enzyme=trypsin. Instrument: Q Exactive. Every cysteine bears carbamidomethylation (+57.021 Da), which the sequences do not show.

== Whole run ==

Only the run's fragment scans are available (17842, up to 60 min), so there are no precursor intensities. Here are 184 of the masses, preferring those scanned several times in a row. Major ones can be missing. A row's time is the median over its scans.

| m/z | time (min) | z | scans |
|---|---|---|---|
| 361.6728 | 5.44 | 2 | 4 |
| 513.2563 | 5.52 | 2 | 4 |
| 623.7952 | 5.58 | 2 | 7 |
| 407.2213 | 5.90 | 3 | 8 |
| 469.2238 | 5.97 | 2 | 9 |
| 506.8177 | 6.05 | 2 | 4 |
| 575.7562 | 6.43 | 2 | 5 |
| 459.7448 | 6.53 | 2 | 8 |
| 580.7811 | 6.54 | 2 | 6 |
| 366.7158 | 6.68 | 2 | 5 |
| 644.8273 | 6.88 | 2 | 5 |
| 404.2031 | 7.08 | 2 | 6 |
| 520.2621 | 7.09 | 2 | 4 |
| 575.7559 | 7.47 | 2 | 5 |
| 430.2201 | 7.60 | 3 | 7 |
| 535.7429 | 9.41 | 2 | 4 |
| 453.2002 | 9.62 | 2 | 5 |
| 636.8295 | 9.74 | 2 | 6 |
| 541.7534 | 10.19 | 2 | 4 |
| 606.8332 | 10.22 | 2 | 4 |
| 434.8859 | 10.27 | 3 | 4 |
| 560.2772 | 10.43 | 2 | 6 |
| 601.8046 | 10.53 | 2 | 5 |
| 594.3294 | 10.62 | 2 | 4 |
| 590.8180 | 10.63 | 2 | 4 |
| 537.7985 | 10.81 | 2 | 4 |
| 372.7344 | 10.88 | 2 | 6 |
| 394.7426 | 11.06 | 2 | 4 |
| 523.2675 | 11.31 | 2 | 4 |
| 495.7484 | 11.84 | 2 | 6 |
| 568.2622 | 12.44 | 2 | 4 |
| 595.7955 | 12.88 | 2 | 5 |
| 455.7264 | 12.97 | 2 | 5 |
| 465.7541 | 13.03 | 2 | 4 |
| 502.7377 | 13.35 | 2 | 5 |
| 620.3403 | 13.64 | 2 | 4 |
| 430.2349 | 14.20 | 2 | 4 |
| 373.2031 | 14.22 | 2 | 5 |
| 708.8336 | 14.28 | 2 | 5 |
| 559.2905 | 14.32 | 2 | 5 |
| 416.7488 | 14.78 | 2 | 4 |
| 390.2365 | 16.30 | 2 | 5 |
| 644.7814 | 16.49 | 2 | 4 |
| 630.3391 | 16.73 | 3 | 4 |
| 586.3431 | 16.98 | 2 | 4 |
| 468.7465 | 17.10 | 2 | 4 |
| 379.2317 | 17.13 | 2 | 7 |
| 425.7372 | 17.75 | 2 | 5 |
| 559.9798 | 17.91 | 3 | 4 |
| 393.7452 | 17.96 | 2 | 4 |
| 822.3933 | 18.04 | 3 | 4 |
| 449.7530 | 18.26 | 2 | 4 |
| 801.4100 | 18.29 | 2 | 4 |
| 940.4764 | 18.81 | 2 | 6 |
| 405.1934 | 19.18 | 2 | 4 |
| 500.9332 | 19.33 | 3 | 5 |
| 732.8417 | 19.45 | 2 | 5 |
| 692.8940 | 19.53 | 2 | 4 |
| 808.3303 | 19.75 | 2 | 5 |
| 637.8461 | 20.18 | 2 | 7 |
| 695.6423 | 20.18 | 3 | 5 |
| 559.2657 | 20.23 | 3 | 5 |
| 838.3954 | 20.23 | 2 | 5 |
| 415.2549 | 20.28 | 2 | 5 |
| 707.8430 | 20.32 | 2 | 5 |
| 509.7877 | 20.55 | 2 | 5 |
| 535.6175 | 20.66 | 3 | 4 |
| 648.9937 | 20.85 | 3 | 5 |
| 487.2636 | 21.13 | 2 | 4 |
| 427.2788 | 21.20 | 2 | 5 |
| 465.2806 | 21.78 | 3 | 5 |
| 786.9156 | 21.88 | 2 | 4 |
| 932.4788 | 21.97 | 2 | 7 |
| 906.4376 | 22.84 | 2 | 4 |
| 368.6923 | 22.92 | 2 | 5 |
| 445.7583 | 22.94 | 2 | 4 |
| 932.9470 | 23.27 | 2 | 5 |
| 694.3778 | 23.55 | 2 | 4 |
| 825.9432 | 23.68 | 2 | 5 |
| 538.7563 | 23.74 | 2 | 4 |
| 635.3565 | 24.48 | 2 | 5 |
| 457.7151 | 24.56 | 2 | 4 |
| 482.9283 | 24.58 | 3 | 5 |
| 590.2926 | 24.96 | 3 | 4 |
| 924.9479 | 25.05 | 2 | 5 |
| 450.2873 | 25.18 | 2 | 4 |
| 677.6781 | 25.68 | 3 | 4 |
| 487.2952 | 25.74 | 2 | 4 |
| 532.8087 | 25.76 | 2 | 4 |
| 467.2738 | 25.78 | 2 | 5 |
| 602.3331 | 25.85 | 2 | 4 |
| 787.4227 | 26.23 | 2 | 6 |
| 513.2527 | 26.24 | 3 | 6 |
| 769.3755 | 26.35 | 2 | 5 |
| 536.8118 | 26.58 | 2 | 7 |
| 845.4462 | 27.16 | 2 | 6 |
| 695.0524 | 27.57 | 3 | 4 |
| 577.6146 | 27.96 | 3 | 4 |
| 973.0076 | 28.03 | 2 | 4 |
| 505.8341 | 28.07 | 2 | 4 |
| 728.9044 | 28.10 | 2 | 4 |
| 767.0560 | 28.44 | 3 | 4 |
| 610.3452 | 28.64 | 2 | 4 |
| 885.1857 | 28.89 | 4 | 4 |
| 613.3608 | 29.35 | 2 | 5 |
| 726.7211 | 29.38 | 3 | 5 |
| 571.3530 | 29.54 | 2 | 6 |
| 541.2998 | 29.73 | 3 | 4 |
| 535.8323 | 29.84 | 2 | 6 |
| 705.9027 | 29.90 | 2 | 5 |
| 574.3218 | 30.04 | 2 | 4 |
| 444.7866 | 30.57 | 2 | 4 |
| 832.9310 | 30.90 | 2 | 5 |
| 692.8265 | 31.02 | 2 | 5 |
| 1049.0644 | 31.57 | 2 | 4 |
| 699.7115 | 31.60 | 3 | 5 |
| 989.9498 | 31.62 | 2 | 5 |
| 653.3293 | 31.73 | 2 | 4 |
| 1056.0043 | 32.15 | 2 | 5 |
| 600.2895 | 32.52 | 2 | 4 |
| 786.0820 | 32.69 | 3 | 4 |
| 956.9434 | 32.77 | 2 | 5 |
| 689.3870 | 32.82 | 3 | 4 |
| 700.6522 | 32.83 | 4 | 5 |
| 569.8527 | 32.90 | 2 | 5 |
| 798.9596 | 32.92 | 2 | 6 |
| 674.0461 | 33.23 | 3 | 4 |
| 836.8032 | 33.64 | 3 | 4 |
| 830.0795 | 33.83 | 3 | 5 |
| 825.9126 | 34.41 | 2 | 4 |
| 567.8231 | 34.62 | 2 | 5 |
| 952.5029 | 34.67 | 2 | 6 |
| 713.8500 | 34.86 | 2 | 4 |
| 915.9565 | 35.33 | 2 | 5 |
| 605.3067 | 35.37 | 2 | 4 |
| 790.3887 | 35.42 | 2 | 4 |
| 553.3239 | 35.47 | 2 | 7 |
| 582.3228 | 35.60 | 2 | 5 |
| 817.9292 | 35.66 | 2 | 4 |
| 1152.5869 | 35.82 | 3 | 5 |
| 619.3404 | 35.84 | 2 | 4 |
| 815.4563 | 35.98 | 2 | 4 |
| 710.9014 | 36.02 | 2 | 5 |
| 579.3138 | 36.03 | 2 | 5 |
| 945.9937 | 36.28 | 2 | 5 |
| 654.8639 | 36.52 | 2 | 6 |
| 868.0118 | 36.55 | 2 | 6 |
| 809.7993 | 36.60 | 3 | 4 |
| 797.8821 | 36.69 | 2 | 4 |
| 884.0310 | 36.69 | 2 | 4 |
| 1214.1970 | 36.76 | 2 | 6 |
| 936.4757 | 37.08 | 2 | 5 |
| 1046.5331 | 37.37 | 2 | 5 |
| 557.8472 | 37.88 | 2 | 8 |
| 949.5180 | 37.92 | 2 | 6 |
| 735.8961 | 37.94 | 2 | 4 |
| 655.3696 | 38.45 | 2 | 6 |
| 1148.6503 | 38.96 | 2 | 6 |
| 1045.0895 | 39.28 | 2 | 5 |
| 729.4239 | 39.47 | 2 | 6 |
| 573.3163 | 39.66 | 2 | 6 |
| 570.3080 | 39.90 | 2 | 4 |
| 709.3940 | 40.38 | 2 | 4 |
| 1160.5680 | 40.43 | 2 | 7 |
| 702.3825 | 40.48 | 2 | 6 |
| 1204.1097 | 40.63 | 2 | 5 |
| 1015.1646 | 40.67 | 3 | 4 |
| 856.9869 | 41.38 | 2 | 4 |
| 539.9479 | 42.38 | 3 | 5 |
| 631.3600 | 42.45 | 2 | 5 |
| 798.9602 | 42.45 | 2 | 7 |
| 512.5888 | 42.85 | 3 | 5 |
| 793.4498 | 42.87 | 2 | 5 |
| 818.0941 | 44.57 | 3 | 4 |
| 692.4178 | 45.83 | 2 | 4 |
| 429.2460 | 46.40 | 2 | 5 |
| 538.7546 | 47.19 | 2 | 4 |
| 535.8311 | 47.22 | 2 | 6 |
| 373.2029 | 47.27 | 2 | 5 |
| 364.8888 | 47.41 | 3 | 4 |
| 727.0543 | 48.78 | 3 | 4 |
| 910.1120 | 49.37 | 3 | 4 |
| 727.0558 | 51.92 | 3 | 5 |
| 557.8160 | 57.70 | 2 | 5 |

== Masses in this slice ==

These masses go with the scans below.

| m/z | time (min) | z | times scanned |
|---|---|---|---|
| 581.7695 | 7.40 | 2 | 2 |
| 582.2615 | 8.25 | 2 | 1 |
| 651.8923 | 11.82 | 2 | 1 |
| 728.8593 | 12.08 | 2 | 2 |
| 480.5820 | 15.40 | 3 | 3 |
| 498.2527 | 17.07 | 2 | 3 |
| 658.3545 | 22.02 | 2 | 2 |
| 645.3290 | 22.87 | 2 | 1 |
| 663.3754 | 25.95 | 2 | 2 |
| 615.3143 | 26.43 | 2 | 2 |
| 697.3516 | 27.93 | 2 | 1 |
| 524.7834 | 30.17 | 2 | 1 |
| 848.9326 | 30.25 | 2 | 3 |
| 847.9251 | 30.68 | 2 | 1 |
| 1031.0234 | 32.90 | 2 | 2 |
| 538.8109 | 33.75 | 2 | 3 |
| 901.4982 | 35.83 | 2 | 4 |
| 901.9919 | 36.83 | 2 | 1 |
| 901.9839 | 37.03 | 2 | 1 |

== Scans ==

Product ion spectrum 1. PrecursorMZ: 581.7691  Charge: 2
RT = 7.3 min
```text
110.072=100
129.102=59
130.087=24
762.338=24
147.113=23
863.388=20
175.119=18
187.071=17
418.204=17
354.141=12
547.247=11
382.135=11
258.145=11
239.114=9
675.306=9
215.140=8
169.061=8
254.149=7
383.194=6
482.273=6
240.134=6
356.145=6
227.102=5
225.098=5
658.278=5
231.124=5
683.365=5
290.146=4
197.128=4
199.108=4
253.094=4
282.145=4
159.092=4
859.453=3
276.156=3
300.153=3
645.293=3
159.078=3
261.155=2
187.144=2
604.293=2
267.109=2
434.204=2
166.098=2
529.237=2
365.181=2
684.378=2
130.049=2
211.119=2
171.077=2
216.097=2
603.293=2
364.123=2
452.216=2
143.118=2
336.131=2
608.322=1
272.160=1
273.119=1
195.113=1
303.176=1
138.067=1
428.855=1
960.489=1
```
Rank 1: EGLTSQEGADR (almost certain)
Peak labels:
159.078 → a2
169.061 → b2-18
175.119 → y1
187.071 → b2
272.160 → a3
273.119 → y2-17
282.145 → b3-18
290.146 → y2
300.153 → b3
383.194 → b4-18
418.204 → y4
529.237 → y5-18
547.247 → y5
658.278 → y6-17
675.306 → y6
762.338 → y7
863.388 → y8

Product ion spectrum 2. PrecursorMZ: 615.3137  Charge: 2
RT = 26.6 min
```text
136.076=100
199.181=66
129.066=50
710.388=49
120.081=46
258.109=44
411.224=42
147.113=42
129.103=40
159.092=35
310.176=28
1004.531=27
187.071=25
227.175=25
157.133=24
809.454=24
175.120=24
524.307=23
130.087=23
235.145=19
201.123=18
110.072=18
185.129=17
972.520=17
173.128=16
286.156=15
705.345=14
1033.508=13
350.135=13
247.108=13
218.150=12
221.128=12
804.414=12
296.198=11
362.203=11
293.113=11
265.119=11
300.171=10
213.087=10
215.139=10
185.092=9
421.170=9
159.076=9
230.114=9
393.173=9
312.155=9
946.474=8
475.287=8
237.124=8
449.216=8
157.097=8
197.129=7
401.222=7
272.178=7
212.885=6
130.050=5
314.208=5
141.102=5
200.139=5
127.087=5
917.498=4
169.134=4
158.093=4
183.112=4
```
Rank 1: AGEYVWLTYK (almost certain)
Peak labels:
129.066 → b2
129.103 → y1-18
130.087 → y1-17
136.076 → immonium Y
147.113 → y1
159.076 → int(GE-28)
159.092 → immonium W
187.071 → int(GE)
197.129 → int(LT-18)
215.139 → int(LT)
230.114 → a3
237.124 → int(TY-28)
247.108 → int(TY-18)
258.109 → b3
265.119 → int(TY)
272.178 → int(WL-28)
286.156 → int(VW)
293.113 → int(EY)
300.171 → int(WL)
310.176 → y2
350.135 → int(GEY)
401.222 → int(WLT)
411.224 → y3
421.170 → b4
449.216 → int(YVW)
524.307 → y4
710.388 → y5
809.454 → y6
972.520 → y7

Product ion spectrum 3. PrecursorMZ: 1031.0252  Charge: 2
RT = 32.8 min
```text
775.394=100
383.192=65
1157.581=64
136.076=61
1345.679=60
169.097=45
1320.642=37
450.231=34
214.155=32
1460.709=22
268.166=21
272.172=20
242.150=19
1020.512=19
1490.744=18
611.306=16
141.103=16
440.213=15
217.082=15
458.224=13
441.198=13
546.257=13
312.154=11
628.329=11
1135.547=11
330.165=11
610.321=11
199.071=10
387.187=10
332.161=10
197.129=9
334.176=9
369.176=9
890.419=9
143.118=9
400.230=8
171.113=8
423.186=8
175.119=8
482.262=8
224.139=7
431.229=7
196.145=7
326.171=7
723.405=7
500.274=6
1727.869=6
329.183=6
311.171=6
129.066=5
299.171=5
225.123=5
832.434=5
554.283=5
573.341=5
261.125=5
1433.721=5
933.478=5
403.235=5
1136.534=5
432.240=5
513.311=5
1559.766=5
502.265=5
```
Rank 1: unassigned
A peptide near this m/z would explain some peaks: GIYPAVDPLDSTSTMLQPR, 2+, precursor 1031.02. Ions: b2 171.113, y1 175.119, y2 272.172, b3 334.176, y3 400.230, b4 431.229, b5 502.265, y4 513.311, y7 832.434, y8 933.478, y9 1020.512, y10 1135.547, y12 1345.679, y13 1460.709, y14 1559.766, y16 1727.869

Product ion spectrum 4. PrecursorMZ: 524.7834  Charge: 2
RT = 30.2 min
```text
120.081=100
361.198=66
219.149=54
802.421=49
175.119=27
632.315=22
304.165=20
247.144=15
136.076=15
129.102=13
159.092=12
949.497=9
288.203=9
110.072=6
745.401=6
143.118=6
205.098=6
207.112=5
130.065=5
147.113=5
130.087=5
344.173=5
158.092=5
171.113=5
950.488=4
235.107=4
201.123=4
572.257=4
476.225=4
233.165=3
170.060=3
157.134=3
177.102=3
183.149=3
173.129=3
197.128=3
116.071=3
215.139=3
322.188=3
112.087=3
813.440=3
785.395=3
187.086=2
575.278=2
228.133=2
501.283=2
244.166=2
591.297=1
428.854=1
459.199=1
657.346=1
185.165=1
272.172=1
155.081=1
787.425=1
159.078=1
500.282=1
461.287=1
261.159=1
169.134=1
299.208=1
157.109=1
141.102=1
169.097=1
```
Rank 1: VFGLGVDWR (almost certain)
Peak labels:
112.087 → immonium R-17
120.081 → immonium F
143.118 → int(GL-28)
157.109 → y1-18
158.092 → y1-17
159.092 → immonium W
171.113 → int(GL)
175.119 → y1
177.102 → int(FG-28)
205.098 → int(FG)
219.149 → a2
228.133 → int(GLG)
247.144 → b2
304.165 → b3
344.173 → y2-17
361.198 → y2
459.199 → y3-17
476.225 → y3
632.315 → y5
745.401 → y6
785.395 → y7-17
802.421 → y7
949.497 → y8

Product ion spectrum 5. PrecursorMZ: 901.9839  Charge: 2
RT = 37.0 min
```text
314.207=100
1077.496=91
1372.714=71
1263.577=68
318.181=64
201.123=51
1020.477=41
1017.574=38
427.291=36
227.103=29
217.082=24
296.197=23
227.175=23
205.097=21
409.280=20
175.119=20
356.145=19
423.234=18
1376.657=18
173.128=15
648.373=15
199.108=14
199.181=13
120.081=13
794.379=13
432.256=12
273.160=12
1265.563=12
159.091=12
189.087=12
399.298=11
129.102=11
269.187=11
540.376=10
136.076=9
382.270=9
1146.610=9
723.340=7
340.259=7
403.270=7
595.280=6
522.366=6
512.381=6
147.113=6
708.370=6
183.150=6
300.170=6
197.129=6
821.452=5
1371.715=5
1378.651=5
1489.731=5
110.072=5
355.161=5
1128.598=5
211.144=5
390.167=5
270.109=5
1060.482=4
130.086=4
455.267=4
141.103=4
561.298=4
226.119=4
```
Rank 1: FGIIPQ(deam)EPVLFEGTVR (almost certain)
Peak labels:
120.081 → immonium F
175.119 → y1
205.097 → b2
300.170 → b3-18
318.181 → b3
356.145 → int(PQ(deam)E)
432.256 → y4
561.298 → y5
708.370 → y6
821.452 → y7
1017.574 → y9
1128.598 → y10-18
1146.610 → y10
1371.715 → b12
1372.714 → y12

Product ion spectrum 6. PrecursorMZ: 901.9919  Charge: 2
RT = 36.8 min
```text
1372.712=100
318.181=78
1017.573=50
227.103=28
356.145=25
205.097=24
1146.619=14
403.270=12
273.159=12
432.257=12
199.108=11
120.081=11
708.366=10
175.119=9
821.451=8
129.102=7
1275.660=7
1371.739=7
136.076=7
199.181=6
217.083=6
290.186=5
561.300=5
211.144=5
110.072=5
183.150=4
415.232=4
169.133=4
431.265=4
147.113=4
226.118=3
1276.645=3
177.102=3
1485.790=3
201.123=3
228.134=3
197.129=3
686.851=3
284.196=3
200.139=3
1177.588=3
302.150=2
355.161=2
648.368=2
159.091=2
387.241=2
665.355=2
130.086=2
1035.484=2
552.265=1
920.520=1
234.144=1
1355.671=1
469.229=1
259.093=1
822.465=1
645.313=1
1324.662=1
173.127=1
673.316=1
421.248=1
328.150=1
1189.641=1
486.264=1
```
The same precursor as scan 5 and at about the same time. Recurring here: scan 5's y1, y4, y5, y6, y7, y9, y10 and y12.
Rank 1: FGIIPQ(deam)EPVLFEGTVR (almost certain)
Peak labels:
120.081 → immonium F
169.133 → int(PV-28)
173.127 → int(TV-28)
175.119 → y1
177.102 → a2
183.150 → int(IP-28)
197.129 → int(PV)
199.108 → int(PQ(deam)-28)
201.123 → int(TV)
205.097 → b2
211.144 → int(IP)
227.103 → int(PQ(deam))
259.093 → int(Q(deam)E)
284.196 → int(GII)
290.186 → a3
318.181 → b3
356.145 → int(PQ(deam)E)
403.270 → a4
415.232 → y4-17
431.265 → b4
432.257 → y4
469.229 → int(IPQ(deam)E)
552.265 → int(PQ(deam)EPV)
561.300 → y5
665.355 → int(PQ(deam)EPVL)
708.366 → y6
821.451 → y7
920.520 → y8
1017.573 → y9
1146.619 → y10
1275.660 → y11
1372.712 → y12
1485.790 → y13

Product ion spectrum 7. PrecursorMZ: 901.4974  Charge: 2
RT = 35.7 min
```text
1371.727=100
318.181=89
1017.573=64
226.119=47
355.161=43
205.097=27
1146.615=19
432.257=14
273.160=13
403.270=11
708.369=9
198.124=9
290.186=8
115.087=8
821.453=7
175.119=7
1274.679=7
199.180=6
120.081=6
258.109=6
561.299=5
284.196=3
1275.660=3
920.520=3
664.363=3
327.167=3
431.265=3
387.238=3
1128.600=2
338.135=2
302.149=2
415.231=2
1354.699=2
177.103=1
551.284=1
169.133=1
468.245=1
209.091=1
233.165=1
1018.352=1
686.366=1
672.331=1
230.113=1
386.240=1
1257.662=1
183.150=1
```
Against scan 5, the neutral mass is about 0.97 Da lighter. Recurring here: scan 5's b3, y1, y4, y5, y6, y7, y9 and y10. Shifted by that mass: scan 5's y12 to 1371.727.
Rank 1: FGIIPQEPVLFEGTVR (almost certain)
Peak labels:
120.081 → immonium F
175.119 → y1
177.103 → a2
198.124 → int(PQ-28)
205.097 → b2
226.119 → int(PQ)
230.113 → int(QE-28)
258.109 → int(QE)
284.196 → int(GII)
290.186 → a3
318.181 → b3
355.161 → int(PQE)
403.270 → a4
415.231 → y4-17
431.265 → b4
432.257 → y4
468.245 → int(IPQE)
551.284 → int(PQEPV)
561.299 → y5
664.363 → int(PQEPVL)
686.366 → y12^2
708.369 → y6
821.453 → y7
920.520 → y8
1017.573 → y9
1128.600 → y10-18
1146.615 → y10
1274.679 → y11
1354.699 → y12-17
1371.727 → y12

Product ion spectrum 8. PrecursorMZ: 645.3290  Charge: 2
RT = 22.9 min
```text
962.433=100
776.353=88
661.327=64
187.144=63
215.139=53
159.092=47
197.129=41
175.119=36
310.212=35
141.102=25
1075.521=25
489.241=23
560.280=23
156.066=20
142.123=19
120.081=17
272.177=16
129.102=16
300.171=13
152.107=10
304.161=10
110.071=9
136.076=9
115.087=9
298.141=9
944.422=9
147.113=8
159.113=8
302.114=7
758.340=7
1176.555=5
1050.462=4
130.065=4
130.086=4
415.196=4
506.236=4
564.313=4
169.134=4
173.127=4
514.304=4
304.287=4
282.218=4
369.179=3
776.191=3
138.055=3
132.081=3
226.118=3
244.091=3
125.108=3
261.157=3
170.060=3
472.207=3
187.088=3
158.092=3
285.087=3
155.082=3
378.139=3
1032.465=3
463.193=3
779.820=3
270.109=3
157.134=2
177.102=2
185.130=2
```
Rank 1: LTIWDTAGQER (almost certain)
Peak labels:
158.092 → y1-17
159.092 → immonium W
175.119 → y1
187.144 → a2
197.129 → b2-18
215.139 → b2
272.177 → int(IW-28)
300.171 → int(IW)
302.114 → int(WD)
304.161 → y2
310.212 → b3-18
415.196 → y3-17
489.241 → y4
514.304 → b4
560.280 → y5
661.327 → y6
758.340 → y7-18
776.353 → y7
944.422 → y8-18
962.433 → y8
1075.521 → y9
1176.555 → y10

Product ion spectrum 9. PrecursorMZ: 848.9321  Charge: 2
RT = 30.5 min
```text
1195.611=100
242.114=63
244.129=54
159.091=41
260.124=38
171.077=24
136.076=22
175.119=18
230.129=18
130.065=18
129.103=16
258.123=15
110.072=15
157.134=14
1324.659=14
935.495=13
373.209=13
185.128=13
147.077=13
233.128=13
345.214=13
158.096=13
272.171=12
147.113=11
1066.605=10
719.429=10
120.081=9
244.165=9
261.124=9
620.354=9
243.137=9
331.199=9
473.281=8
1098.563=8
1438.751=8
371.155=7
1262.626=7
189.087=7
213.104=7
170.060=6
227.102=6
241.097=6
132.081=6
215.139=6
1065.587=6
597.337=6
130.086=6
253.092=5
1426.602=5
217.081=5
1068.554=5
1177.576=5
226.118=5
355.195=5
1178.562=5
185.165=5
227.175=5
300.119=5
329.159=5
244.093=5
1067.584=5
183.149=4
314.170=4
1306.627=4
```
Rank 1: WAAGDEPLYYVVSPK via the M+2 peak (more likely than not)
Peak labels:
129.103 → y1-18
130.086 → y1-17
136.076 → immonium Y
147.113 → y1
159.091 → immonium W
230.129 → a2
244.165 → y2
258.123 → b2
314.170 → y3-17
329.159 → b3
331.199 → y3
1065.587 → y9

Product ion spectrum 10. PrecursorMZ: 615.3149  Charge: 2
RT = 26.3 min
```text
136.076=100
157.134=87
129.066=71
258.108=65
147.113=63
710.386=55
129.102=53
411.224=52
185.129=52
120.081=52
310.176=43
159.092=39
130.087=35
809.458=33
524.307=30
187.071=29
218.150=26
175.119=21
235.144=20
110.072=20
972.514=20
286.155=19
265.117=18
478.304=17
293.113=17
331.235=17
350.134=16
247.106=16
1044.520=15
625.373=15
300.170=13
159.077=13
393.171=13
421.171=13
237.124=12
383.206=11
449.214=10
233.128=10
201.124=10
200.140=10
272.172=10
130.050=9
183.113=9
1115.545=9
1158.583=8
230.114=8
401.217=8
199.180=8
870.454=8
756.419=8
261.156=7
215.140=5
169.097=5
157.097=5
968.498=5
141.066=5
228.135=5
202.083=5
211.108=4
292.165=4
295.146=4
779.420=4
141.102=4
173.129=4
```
The same precursor as scan 2 and at about the same time. Shared peaks include that scan's b4, y1, y2, y3, y4, y5, y6 and y7.
Rank 1: AGEYVWLTYK (almost certain)
Peak labels:
129.066 → b2
129.102 → y1-18
130.087 → y1-17
136.076 → immonium Y
147.113 → y1
159.077 → int(GE-28)
159.092 → immonium W
187.071 → int(GE)
215.140 → int(LT)
230.114 → a3
237.124 → int(TY-28)
247.106 → int(TY-18)
258.108 → b3
265.117 → int(TY)
286.155 → int(VW)
292.165 → y2-18
293.113 → int(EY)
300.170 → int(WL)
310.176 → y2
350.134 → int(GEY)
383.206 → int(WLT-18)
401.217 → int(WLT)
411.224 → y3
421.171 → b4
524.307 → y4
710.386 → y5
809.458 → y6
972.514 → y7
1158.583 → y9

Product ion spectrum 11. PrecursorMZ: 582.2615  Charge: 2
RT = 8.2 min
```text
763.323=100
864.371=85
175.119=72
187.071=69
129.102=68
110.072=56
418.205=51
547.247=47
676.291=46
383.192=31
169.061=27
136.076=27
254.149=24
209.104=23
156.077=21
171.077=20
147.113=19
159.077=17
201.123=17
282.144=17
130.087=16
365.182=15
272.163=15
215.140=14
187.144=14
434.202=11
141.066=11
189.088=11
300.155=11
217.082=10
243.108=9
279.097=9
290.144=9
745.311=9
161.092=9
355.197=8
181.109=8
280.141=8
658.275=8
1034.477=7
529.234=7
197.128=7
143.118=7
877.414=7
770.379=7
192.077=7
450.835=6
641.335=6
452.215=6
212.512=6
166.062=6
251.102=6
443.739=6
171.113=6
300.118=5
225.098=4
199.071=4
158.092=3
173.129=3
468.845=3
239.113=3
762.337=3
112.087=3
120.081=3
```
Relative to scan 1, the neutral mass is about 0.98 Da heavier. The peaks in common include that scan's b2, b3, y1, y2, y4 and y5. Moved by the same mass: that scan's y6 to 676.291, y7 to 763.323, y8 to 864.371.
Rank 1: EGLTSQ(deam)EGADR (almost certain)
Peak labels:
112.087 → immonium R-17
143.118 → int(GL-28)
158.092 → y1-17
159.077 → a2
161.092 → int(TS-28)
169.061 → b2-18
171.077 → int(TS-18)
171.113 → int(GL)
175.119 → y1
187.071 → b2
187.144 → int(LT-28)
189.088 → int(TS)
197.128 → int(LT-18)
199.071 → int(SQ(deam)-18)
215.140 → int(LT)
217.082 → int(SQ(deam))
272.163 → a3
282.144 → b3-18
290.144 → y2
300.155 → b3
383.192 → b4-18
418.205 → y4
529.234 → y5-18
547.247 → y5
658.275 → y6-18
676.291 → y6
745.311 → y7-18
763.323 → y7
864.371 → y8
1034.477 → y10

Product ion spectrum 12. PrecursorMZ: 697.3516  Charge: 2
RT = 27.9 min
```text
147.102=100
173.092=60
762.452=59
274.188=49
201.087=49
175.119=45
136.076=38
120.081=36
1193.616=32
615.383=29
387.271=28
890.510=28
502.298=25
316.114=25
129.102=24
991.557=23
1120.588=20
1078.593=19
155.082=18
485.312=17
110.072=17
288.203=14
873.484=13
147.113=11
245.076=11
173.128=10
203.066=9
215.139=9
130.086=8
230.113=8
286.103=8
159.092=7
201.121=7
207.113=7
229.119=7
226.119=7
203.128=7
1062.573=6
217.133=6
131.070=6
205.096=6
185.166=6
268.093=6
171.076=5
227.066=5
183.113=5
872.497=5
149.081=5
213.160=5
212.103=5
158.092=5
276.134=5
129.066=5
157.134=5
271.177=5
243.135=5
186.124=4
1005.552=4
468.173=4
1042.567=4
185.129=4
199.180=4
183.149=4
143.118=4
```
Rank 1: AEDSTQFLDVIR (almost certain)
Peak labels:
120.081 → immonium F
158.092 → y1-17
173.092 → a2
175.119 → y1
185.166 → int(VI-28)
201.087 → b2
203.066 → int(DS)
212.103 → int(TQ-18)
213.160 → int(VI)
227.066 → int(ED-18)
229.119 → int(LD)
230.113 → int(TQ)
245.076 → int(ED)
271.177 → y2-17
276.134 → int(QF)
288.203 → y2
316.114 → b3
387.271 → y3
502.298 → y4
615.383 → y5
762.452 → y6
872.497 → y7-18
873.484 → y7-17
890.510 → y7
991.557 → y8
1078.593 → y9
1193.616 → y10

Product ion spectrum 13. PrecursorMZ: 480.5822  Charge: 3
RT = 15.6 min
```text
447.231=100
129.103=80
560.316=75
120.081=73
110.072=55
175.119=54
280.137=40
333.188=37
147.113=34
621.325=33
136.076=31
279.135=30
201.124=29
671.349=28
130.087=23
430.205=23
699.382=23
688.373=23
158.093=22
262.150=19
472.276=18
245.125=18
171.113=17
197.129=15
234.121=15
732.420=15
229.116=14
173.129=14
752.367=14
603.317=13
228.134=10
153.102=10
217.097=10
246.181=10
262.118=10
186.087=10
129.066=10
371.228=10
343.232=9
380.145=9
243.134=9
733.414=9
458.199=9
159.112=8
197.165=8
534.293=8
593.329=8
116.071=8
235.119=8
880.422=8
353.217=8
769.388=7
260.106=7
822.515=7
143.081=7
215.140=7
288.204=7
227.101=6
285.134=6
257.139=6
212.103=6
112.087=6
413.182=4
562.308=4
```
Rank 1: KIEYSMQLNASR (almost certain)
Peak labels:
112.087 → immonium R-17
136.076 → immonium Y
158.093 → y1-17
175.119 → y1
186.087 → int(NA)
215.140 → int(IE-28)
228.134 → int(LN)
243.134 → int(IE)
245.125 → y2-17
260.106 → int(MQ)
262.150 → y2
333.188 → y3
343.232 → a3
353.217 → b3-18
371.228 → b3
380.145 → int(EYS)
430.205 → y4-17
447.231 → y4
534.293 → b4
560.316 → y5
593.329 → a5
603.317 → b5-18
621.325 → b5
671.349 → y6-17
688.373 → y6
752.367 → b6
880.422 → b7

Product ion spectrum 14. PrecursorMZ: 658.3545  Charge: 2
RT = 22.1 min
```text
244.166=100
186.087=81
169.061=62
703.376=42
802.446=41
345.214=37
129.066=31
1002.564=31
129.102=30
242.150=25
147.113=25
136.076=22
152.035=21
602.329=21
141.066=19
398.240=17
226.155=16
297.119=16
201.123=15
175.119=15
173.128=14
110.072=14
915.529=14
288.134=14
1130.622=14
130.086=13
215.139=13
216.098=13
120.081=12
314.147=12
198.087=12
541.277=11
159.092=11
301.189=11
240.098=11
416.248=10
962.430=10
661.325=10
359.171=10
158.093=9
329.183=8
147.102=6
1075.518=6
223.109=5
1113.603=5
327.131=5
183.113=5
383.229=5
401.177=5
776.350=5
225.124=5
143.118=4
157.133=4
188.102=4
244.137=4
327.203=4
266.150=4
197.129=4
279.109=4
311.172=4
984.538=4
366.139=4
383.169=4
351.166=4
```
Rank 1: GQQSLVTWATPK (almost certain)
Peak labels:
129.102 → y1-18
130.086 → y1-17
147.113 → y1
158.093 → a2
159.092 → immonium W
169.061 → b2-17
173.128 → int(SL-28)
183.113 → int(SL-18)
186.087 → b2
188.102 → int(QS-28)
198.087 → int(QS-18)
201.123 → int(SL)
216.098 → int(QS)
226.155 → y2-18
244.166 → y2
288.134 → int(TW)
297.119 → b3-17
311.172 → int(QSL-18)
314.147 → b3
327.203 → y3-18
329.183 → int(QSL)
345.214 → y3
359.171 → int(TWA)
383.169 → b4-18
398.240 → y4-18
401.177 → b4
416.248 → y4
602.329 → y5
703.376 → y6
802.446 → y7
915.529 → y8
1002.564 → y9
1113.603 → y10-17
1130.622 → y10
Further peaks fit a co-eluting peptide: LQIWDTAGQER, 2+, precursor 658.83. Ions: y1 175.119, b2 242.150, y6 661.325, y7 776.350, y8 962.430, y9 1075.518

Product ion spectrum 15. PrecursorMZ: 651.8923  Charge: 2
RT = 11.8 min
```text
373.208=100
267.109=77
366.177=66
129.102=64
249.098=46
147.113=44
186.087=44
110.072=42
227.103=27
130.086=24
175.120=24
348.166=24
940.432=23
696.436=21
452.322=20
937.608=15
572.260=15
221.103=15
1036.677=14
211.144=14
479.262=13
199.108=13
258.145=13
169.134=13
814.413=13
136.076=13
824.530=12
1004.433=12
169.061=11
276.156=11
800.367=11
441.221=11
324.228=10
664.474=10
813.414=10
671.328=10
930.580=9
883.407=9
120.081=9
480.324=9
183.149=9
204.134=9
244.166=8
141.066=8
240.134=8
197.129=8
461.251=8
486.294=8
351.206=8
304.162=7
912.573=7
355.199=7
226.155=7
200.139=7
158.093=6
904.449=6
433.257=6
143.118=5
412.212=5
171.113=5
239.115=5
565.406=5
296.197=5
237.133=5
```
Rank 1: EHVIKPIIPEK (almost certain)
Peak labels:
110.072 → immonium H
129.102 → y1-18
130.086 → y1-17
147.113 → y1
183.149 → int(PI-28)
199.108 → int(PE-28)
211.144 → int(PI)
226.155 → int(KP)
227.103 → int(PE)
237.133 → int(HV)
239.115 → a2
249.098 → b2-18
258.145 → y2-18
267.109 → b2
276.156 → y2
324.228 → int(PII)
348.166 → b3-18
355.199 → y3-18
366.177 → b3
373.208 → y3
452.322 → int(IKPI)
461.251 → b4-18
479.262 → b4
486.294 → y4
696.436 → y6
824.530 → y7
912.573 → b8-18
930.580 → b8
937.608 → y8
1036.677 → y9

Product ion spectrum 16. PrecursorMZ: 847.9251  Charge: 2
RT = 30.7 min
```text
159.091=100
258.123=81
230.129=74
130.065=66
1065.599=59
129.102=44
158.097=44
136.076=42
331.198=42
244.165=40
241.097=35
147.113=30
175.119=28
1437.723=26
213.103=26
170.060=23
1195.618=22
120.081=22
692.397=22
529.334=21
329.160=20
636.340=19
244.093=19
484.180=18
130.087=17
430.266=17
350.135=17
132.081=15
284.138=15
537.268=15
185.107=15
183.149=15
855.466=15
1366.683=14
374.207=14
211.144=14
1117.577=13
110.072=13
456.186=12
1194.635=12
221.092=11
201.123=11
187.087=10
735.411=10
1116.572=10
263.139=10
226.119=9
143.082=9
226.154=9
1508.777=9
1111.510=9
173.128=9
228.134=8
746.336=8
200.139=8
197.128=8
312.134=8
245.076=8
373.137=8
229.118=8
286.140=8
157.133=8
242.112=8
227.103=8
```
Rank 1: WAAGDEPLYYVVSPK (almost certain)
Peak labels:
129.102 → y1-18
130.087 → y1-17
136.076 → immonium Y
143.082 → int(AA)
147.113 → y1
159.091 → immonium W
183.149 → int(PL-28)
211.144 → int(PL)
226.154 → y2-18
227.103 → int(EP)
230.129 → a2
244.093 → int(AGD)
244.165 → y2
245.076 → int(DE)
258.123 → b2
263.139 → int(YV)
329.160 → b3
331.198 → y3
373.137 → int(AGDE)
374.207 → int(PLY)
430.266 → y4
529.334 → y5
537.268 → int(PLYY)
636.340 → int(PLYYV)
692.397 → y6
735.411 → int(PLYYVV)
855.466 → y7
1065.599 → y9
1194.635 → y10
1366.683 → y12
1437.723 → y13

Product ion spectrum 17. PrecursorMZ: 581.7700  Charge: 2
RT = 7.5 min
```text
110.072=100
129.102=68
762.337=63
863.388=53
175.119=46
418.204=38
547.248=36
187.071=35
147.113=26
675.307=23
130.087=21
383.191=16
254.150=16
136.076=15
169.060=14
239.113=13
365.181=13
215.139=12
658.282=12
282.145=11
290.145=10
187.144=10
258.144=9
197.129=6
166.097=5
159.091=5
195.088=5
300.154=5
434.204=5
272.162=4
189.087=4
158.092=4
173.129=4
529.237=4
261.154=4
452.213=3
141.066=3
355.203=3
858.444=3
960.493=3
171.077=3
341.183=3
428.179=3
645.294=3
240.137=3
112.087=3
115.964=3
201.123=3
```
The same precursor as scan 1 and at about the same time. Recurring here: that scan's b3, y1, y2, y4, y5, y6, y7 and y8.
Rank 1: EGLTSQEGADR (almost certain)
Peak labels:
112.087 → immonium R-17
158.092 → y1-17
169.060 → b2-18
171.077 → int(TS-18)
175.119 → y1
187.071 → b2
187.144 → int(LT-28)
189.087 → int(TS)
197.129 → int(LT-18)
215.139 → int(LT)
272.162 → a3
282.145 → b3-18
290.145 → y2
300.154 → b3
383.191 → b4-18
418.204 → y4
529.237 → y5-18
547.248 → y5
658.282 → y6-17
675.307 → y6
762.337 → y7
863.388 → y8

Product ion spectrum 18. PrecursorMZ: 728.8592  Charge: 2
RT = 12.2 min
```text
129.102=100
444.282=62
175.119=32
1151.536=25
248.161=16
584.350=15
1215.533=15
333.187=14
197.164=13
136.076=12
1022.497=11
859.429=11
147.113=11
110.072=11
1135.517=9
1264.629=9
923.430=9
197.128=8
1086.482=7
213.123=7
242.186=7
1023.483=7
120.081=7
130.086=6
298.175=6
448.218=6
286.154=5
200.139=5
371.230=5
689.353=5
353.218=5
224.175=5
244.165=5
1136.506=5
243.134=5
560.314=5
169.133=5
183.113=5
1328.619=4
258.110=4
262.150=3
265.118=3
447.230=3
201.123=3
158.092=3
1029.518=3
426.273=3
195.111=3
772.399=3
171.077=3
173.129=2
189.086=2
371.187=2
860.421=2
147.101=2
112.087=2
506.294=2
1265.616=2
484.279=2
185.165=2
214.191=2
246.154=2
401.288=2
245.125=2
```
Against scan 13, the neutral mass is about 16.98 Da heavier. Recurring here: that scan's b3, y1, y2, y3, y4 and y5.
Rank 1: KIEYSM(ox)Q(deam)LNASR (highly likely) / KIEYSM(ox)QLN(deam)ASR (less likely)
These differ only in where the modification sits.
Peak labels, assuming the first:
112.087 → immonium R-17
136.076 → immonium Y
158.092 → y1-17
175.119 → y1
214.191 → a2
224.175 → b2-18
242.186 → b2
245.125 → y2-17
262.150 → y2
333.187 → y3
353.218 → b3-18
371.230 → b3
447.230 → y4
560.314 → y5
689.353 → y6
772.399 → y7-64
859.429 → y8-64
923.430 → y8
1086.482 → y9
1151.536 → y10-64
1215.533 → y10
1328.619 → y11

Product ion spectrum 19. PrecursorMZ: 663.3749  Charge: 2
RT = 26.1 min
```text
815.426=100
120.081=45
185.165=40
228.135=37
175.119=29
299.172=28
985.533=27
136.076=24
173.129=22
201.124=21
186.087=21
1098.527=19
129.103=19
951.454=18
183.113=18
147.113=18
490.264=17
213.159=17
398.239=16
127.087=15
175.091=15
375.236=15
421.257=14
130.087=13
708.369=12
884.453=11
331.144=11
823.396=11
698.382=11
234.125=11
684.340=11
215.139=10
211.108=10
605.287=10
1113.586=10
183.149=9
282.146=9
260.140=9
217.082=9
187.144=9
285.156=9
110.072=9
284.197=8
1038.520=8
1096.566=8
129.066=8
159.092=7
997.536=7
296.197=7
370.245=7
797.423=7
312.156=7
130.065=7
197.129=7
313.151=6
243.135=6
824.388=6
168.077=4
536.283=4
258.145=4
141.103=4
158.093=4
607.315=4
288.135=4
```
Rank 1: IVQGLPIDEVSR (almost certain)
Peak labels:
158.093 → y1-17
175.119 → y1
185.165 → a2
213.159 → b2
285.156 → int(VQG)
299.172 → int(QGL)
370.245 → a4
398.239 → b4
490.264 → y4
605.287 → y5
797.423 → y7-18
815.426 → y7
985.533 → y9
1096.566 → y10-17
1113.586 → y10

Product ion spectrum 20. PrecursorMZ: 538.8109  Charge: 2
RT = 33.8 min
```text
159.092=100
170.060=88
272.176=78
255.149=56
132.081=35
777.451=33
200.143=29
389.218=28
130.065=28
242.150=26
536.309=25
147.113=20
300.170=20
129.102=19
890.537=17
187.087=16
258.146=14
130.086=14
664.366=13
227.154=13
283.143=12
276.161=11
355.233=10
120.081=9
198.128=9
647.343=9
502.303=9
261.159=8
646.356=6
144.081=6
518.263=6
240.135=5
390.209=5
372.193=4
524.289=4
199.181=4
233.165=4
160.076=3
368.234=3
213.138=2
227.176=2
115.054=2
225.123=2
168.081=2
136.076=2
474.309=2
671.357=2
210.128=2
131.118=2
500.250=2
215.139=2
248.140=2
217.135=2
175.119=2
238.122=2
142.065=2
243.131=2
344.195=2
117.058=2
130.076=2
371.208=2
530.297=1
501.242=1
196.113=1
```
Rank 1: WLIQFLEK (almost certain)
Peak labels:
120.081 → immonium F
129.102 → y1-18
130.086 → y1-17
147.113 → y1
159.092 → immonium W
199.181 → int(LI-28)
227.176 → int(LI)
233.165 → int(FL-28)
242.150 → int(IQ)
258.146 → y2-18
261.159 → int(FL)
272.176 → a2
300.170 → b2
355.233 → int(LIQ)
389.218 → int(IQF)
502.303 → int(LIQF)
518.263 → int(QFLE)
524.289 → b4-17
530.297 → p-17^2
536.309 → y4
646.356 → y5-18
647.343 → y5-17
664.366 → y5
671.357 → b5-17
777.451 → y6
890.537 → y7

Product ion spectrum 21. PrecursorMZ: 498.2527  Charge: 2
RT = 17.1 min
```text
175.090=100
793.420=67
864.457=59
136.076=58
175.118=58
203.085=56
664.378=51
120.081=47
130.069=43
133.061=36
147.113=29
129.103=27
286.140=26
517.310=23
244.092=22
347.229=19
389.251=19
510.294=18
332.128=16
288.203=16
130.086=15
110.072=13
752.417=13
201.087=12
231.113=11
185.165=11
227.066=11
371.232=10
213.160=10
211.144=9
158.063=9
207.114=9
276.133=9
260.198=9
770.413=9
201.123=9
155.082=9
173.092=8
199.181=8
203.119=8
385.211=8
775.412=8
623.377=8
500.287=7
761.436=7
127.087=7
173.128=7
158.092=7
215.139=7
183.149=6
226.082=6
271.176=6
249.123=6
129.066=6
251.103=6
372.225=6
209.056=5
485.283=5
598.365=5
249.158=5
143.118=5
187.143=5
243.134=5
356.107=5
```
Rank 1: MAEFQTLR (almost certain)
Peak labels:
120.081 → immonium F
158.092 → y1-17
173.092 → int(AE-28)
175.090 → a2
175.118 → y1
187.143 → int(TL-28)
201.087 → int(AE)
203.085 → b2
215.139 → int(TL)
271.176 → y2-17
276.133 → int(FQ)
288.203 → y2
332.128 → b3
372.225 → y3-17
389.251 → y3
500.287 → y4-17
517.310 → y4
664.378 → y5
775.412 → y6-18
793.420 → y6
864.457 → y7

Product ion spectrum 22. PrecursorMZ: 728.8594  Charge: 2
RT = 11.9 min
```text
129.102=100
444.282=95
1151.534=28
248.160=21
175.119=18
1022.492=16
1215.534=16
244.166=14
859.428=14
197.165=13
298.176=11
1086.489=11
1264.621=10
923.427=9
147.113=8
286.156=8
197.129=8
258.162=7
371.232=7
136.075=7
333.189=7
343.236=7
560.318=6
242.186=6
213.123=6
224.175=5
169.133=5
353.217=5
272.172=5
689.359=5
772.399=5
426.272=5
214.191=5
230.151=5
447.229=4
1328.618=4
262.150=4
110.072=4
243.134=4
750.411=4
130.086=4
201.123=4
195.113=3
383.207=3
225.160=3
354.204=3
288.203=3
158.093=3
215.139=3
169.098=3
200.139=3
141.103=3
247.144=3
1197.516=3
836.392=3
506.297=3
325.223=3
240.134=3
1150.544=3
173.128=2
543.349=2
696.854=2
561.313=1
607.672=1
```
Same precursor as scan 18 and at about the same time. Recurring here: that scan's y3, y4, y5, y6, y8, y9, y10 and y11.
Rank 1: KIEYSM(ox)Q(deam)LNASR (almost certain)
Peak labels:
136.075 → immonium Y
158.093 → y1-17
175.119 → y1
214.191 → a2
224.175 → b2-18
225.160 → b2-17
242.186 → b2
262.150 → y2
333.189 → y3
343.236 → a3
353.217 → b3-18
354.204 → b3-17
371.232 → b3
447.229 → y4
560.318 → y5
689.359 → y6
772.399 → y7-64
836.392 → y7
859.428 → y8-64
923.427 → y8
1022.492 → y9-64
1086.489 → y9
1151.534 → y10-64
1197.516 → y10-18
1215.534 → y10
1264.621 → y11-64
1328.618 → y11

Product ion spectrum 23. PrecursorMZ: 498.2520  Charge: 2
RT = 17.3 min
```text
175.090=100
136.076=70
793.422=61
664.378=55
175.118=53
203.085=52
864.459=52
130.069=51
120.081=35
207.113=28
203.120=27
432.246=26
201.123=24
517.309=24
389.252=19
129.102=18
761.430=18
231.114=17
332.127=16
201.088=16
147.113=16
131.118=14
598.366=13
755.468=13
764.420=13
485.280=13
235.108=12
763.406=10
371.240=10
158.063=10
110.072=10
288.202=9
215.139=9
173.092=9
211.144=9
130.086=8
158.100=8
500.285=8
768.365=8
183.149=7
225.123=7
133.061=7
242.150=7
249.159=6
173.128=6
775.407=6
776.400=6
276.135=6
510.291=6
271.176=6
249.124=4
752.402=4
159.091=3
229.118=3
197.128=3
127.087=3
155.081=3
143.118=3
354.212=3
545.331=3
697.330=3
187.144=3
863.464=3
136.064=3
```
The same precursor as scan 21 and at about the same time. Shared peaks include that scan's b3, y1, y2, y3, y4, y5, y6 and y7.
Rank 1: MAEFQTLR (almost certain)
Peak labels:
120.081 → immonium F
173.092 → int(AE-28)
175.090 → a2
175.118 → y1
187.144 → int(TL-28)
197.128 → int(TL-18)
201.088 → int(AE)
203.085 → b2
215.139 → int(TL)
271.176 → y2-17
276.135 → int(FQ)
288.202 → y2
332.127 → b3
371.240 → y3-18
389.252 → y3
500.285 → y4-17
517.309 → y4
664.378 → y5
775.407 → y6-18
776.400 → y6-17
793.422 → y6
864.459 → y7

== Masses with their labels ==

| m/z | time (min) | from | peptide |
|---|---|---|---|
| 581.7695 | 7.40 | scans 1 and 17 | EGLTSQEGADR |
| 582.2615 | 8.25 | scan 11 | EGLTSQ(deam)EGADR |
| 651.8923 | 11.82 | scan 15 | EHVIKPIIPEK |
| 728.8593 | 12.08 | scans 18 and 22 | KIEYSM(ox)Q(deam)LNASR |
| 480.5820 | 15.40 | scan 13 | KIEYSMQLNASR |
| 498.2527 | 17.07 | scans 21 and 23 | MAEFQTLR |
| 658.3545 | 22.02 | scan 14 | GQQSLVTWATPK |
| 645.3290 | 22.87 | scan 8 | LTIWDTAGQER |
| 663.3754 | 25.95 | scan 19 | IVQGLPIDEVSR |
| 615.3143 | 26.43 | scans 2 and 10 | AGEYVWLTYK |
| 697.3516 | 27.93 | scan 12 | AEDSTQFLDVIR |
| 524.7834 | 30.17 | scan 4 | VFGLGVDWR |
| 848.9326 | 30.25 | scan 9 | WAAGDEPLYYVVSPK via the M+2 peak (uncertain) |
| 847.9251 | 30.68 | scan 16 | WAAGDEPLYYVVSPK |
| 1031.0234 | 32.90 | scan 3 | unassigned |
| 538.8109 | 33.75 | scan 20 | WLIQFLEK |
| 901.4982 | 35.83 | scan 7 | FGIIPQEPVLFEGTVR |
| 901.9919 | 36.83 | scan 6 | FGIIPQ(deam)EPVLFEGTVR |
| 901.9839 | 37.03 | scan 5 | FGIIPQ(deam)EPVLFEGTVR |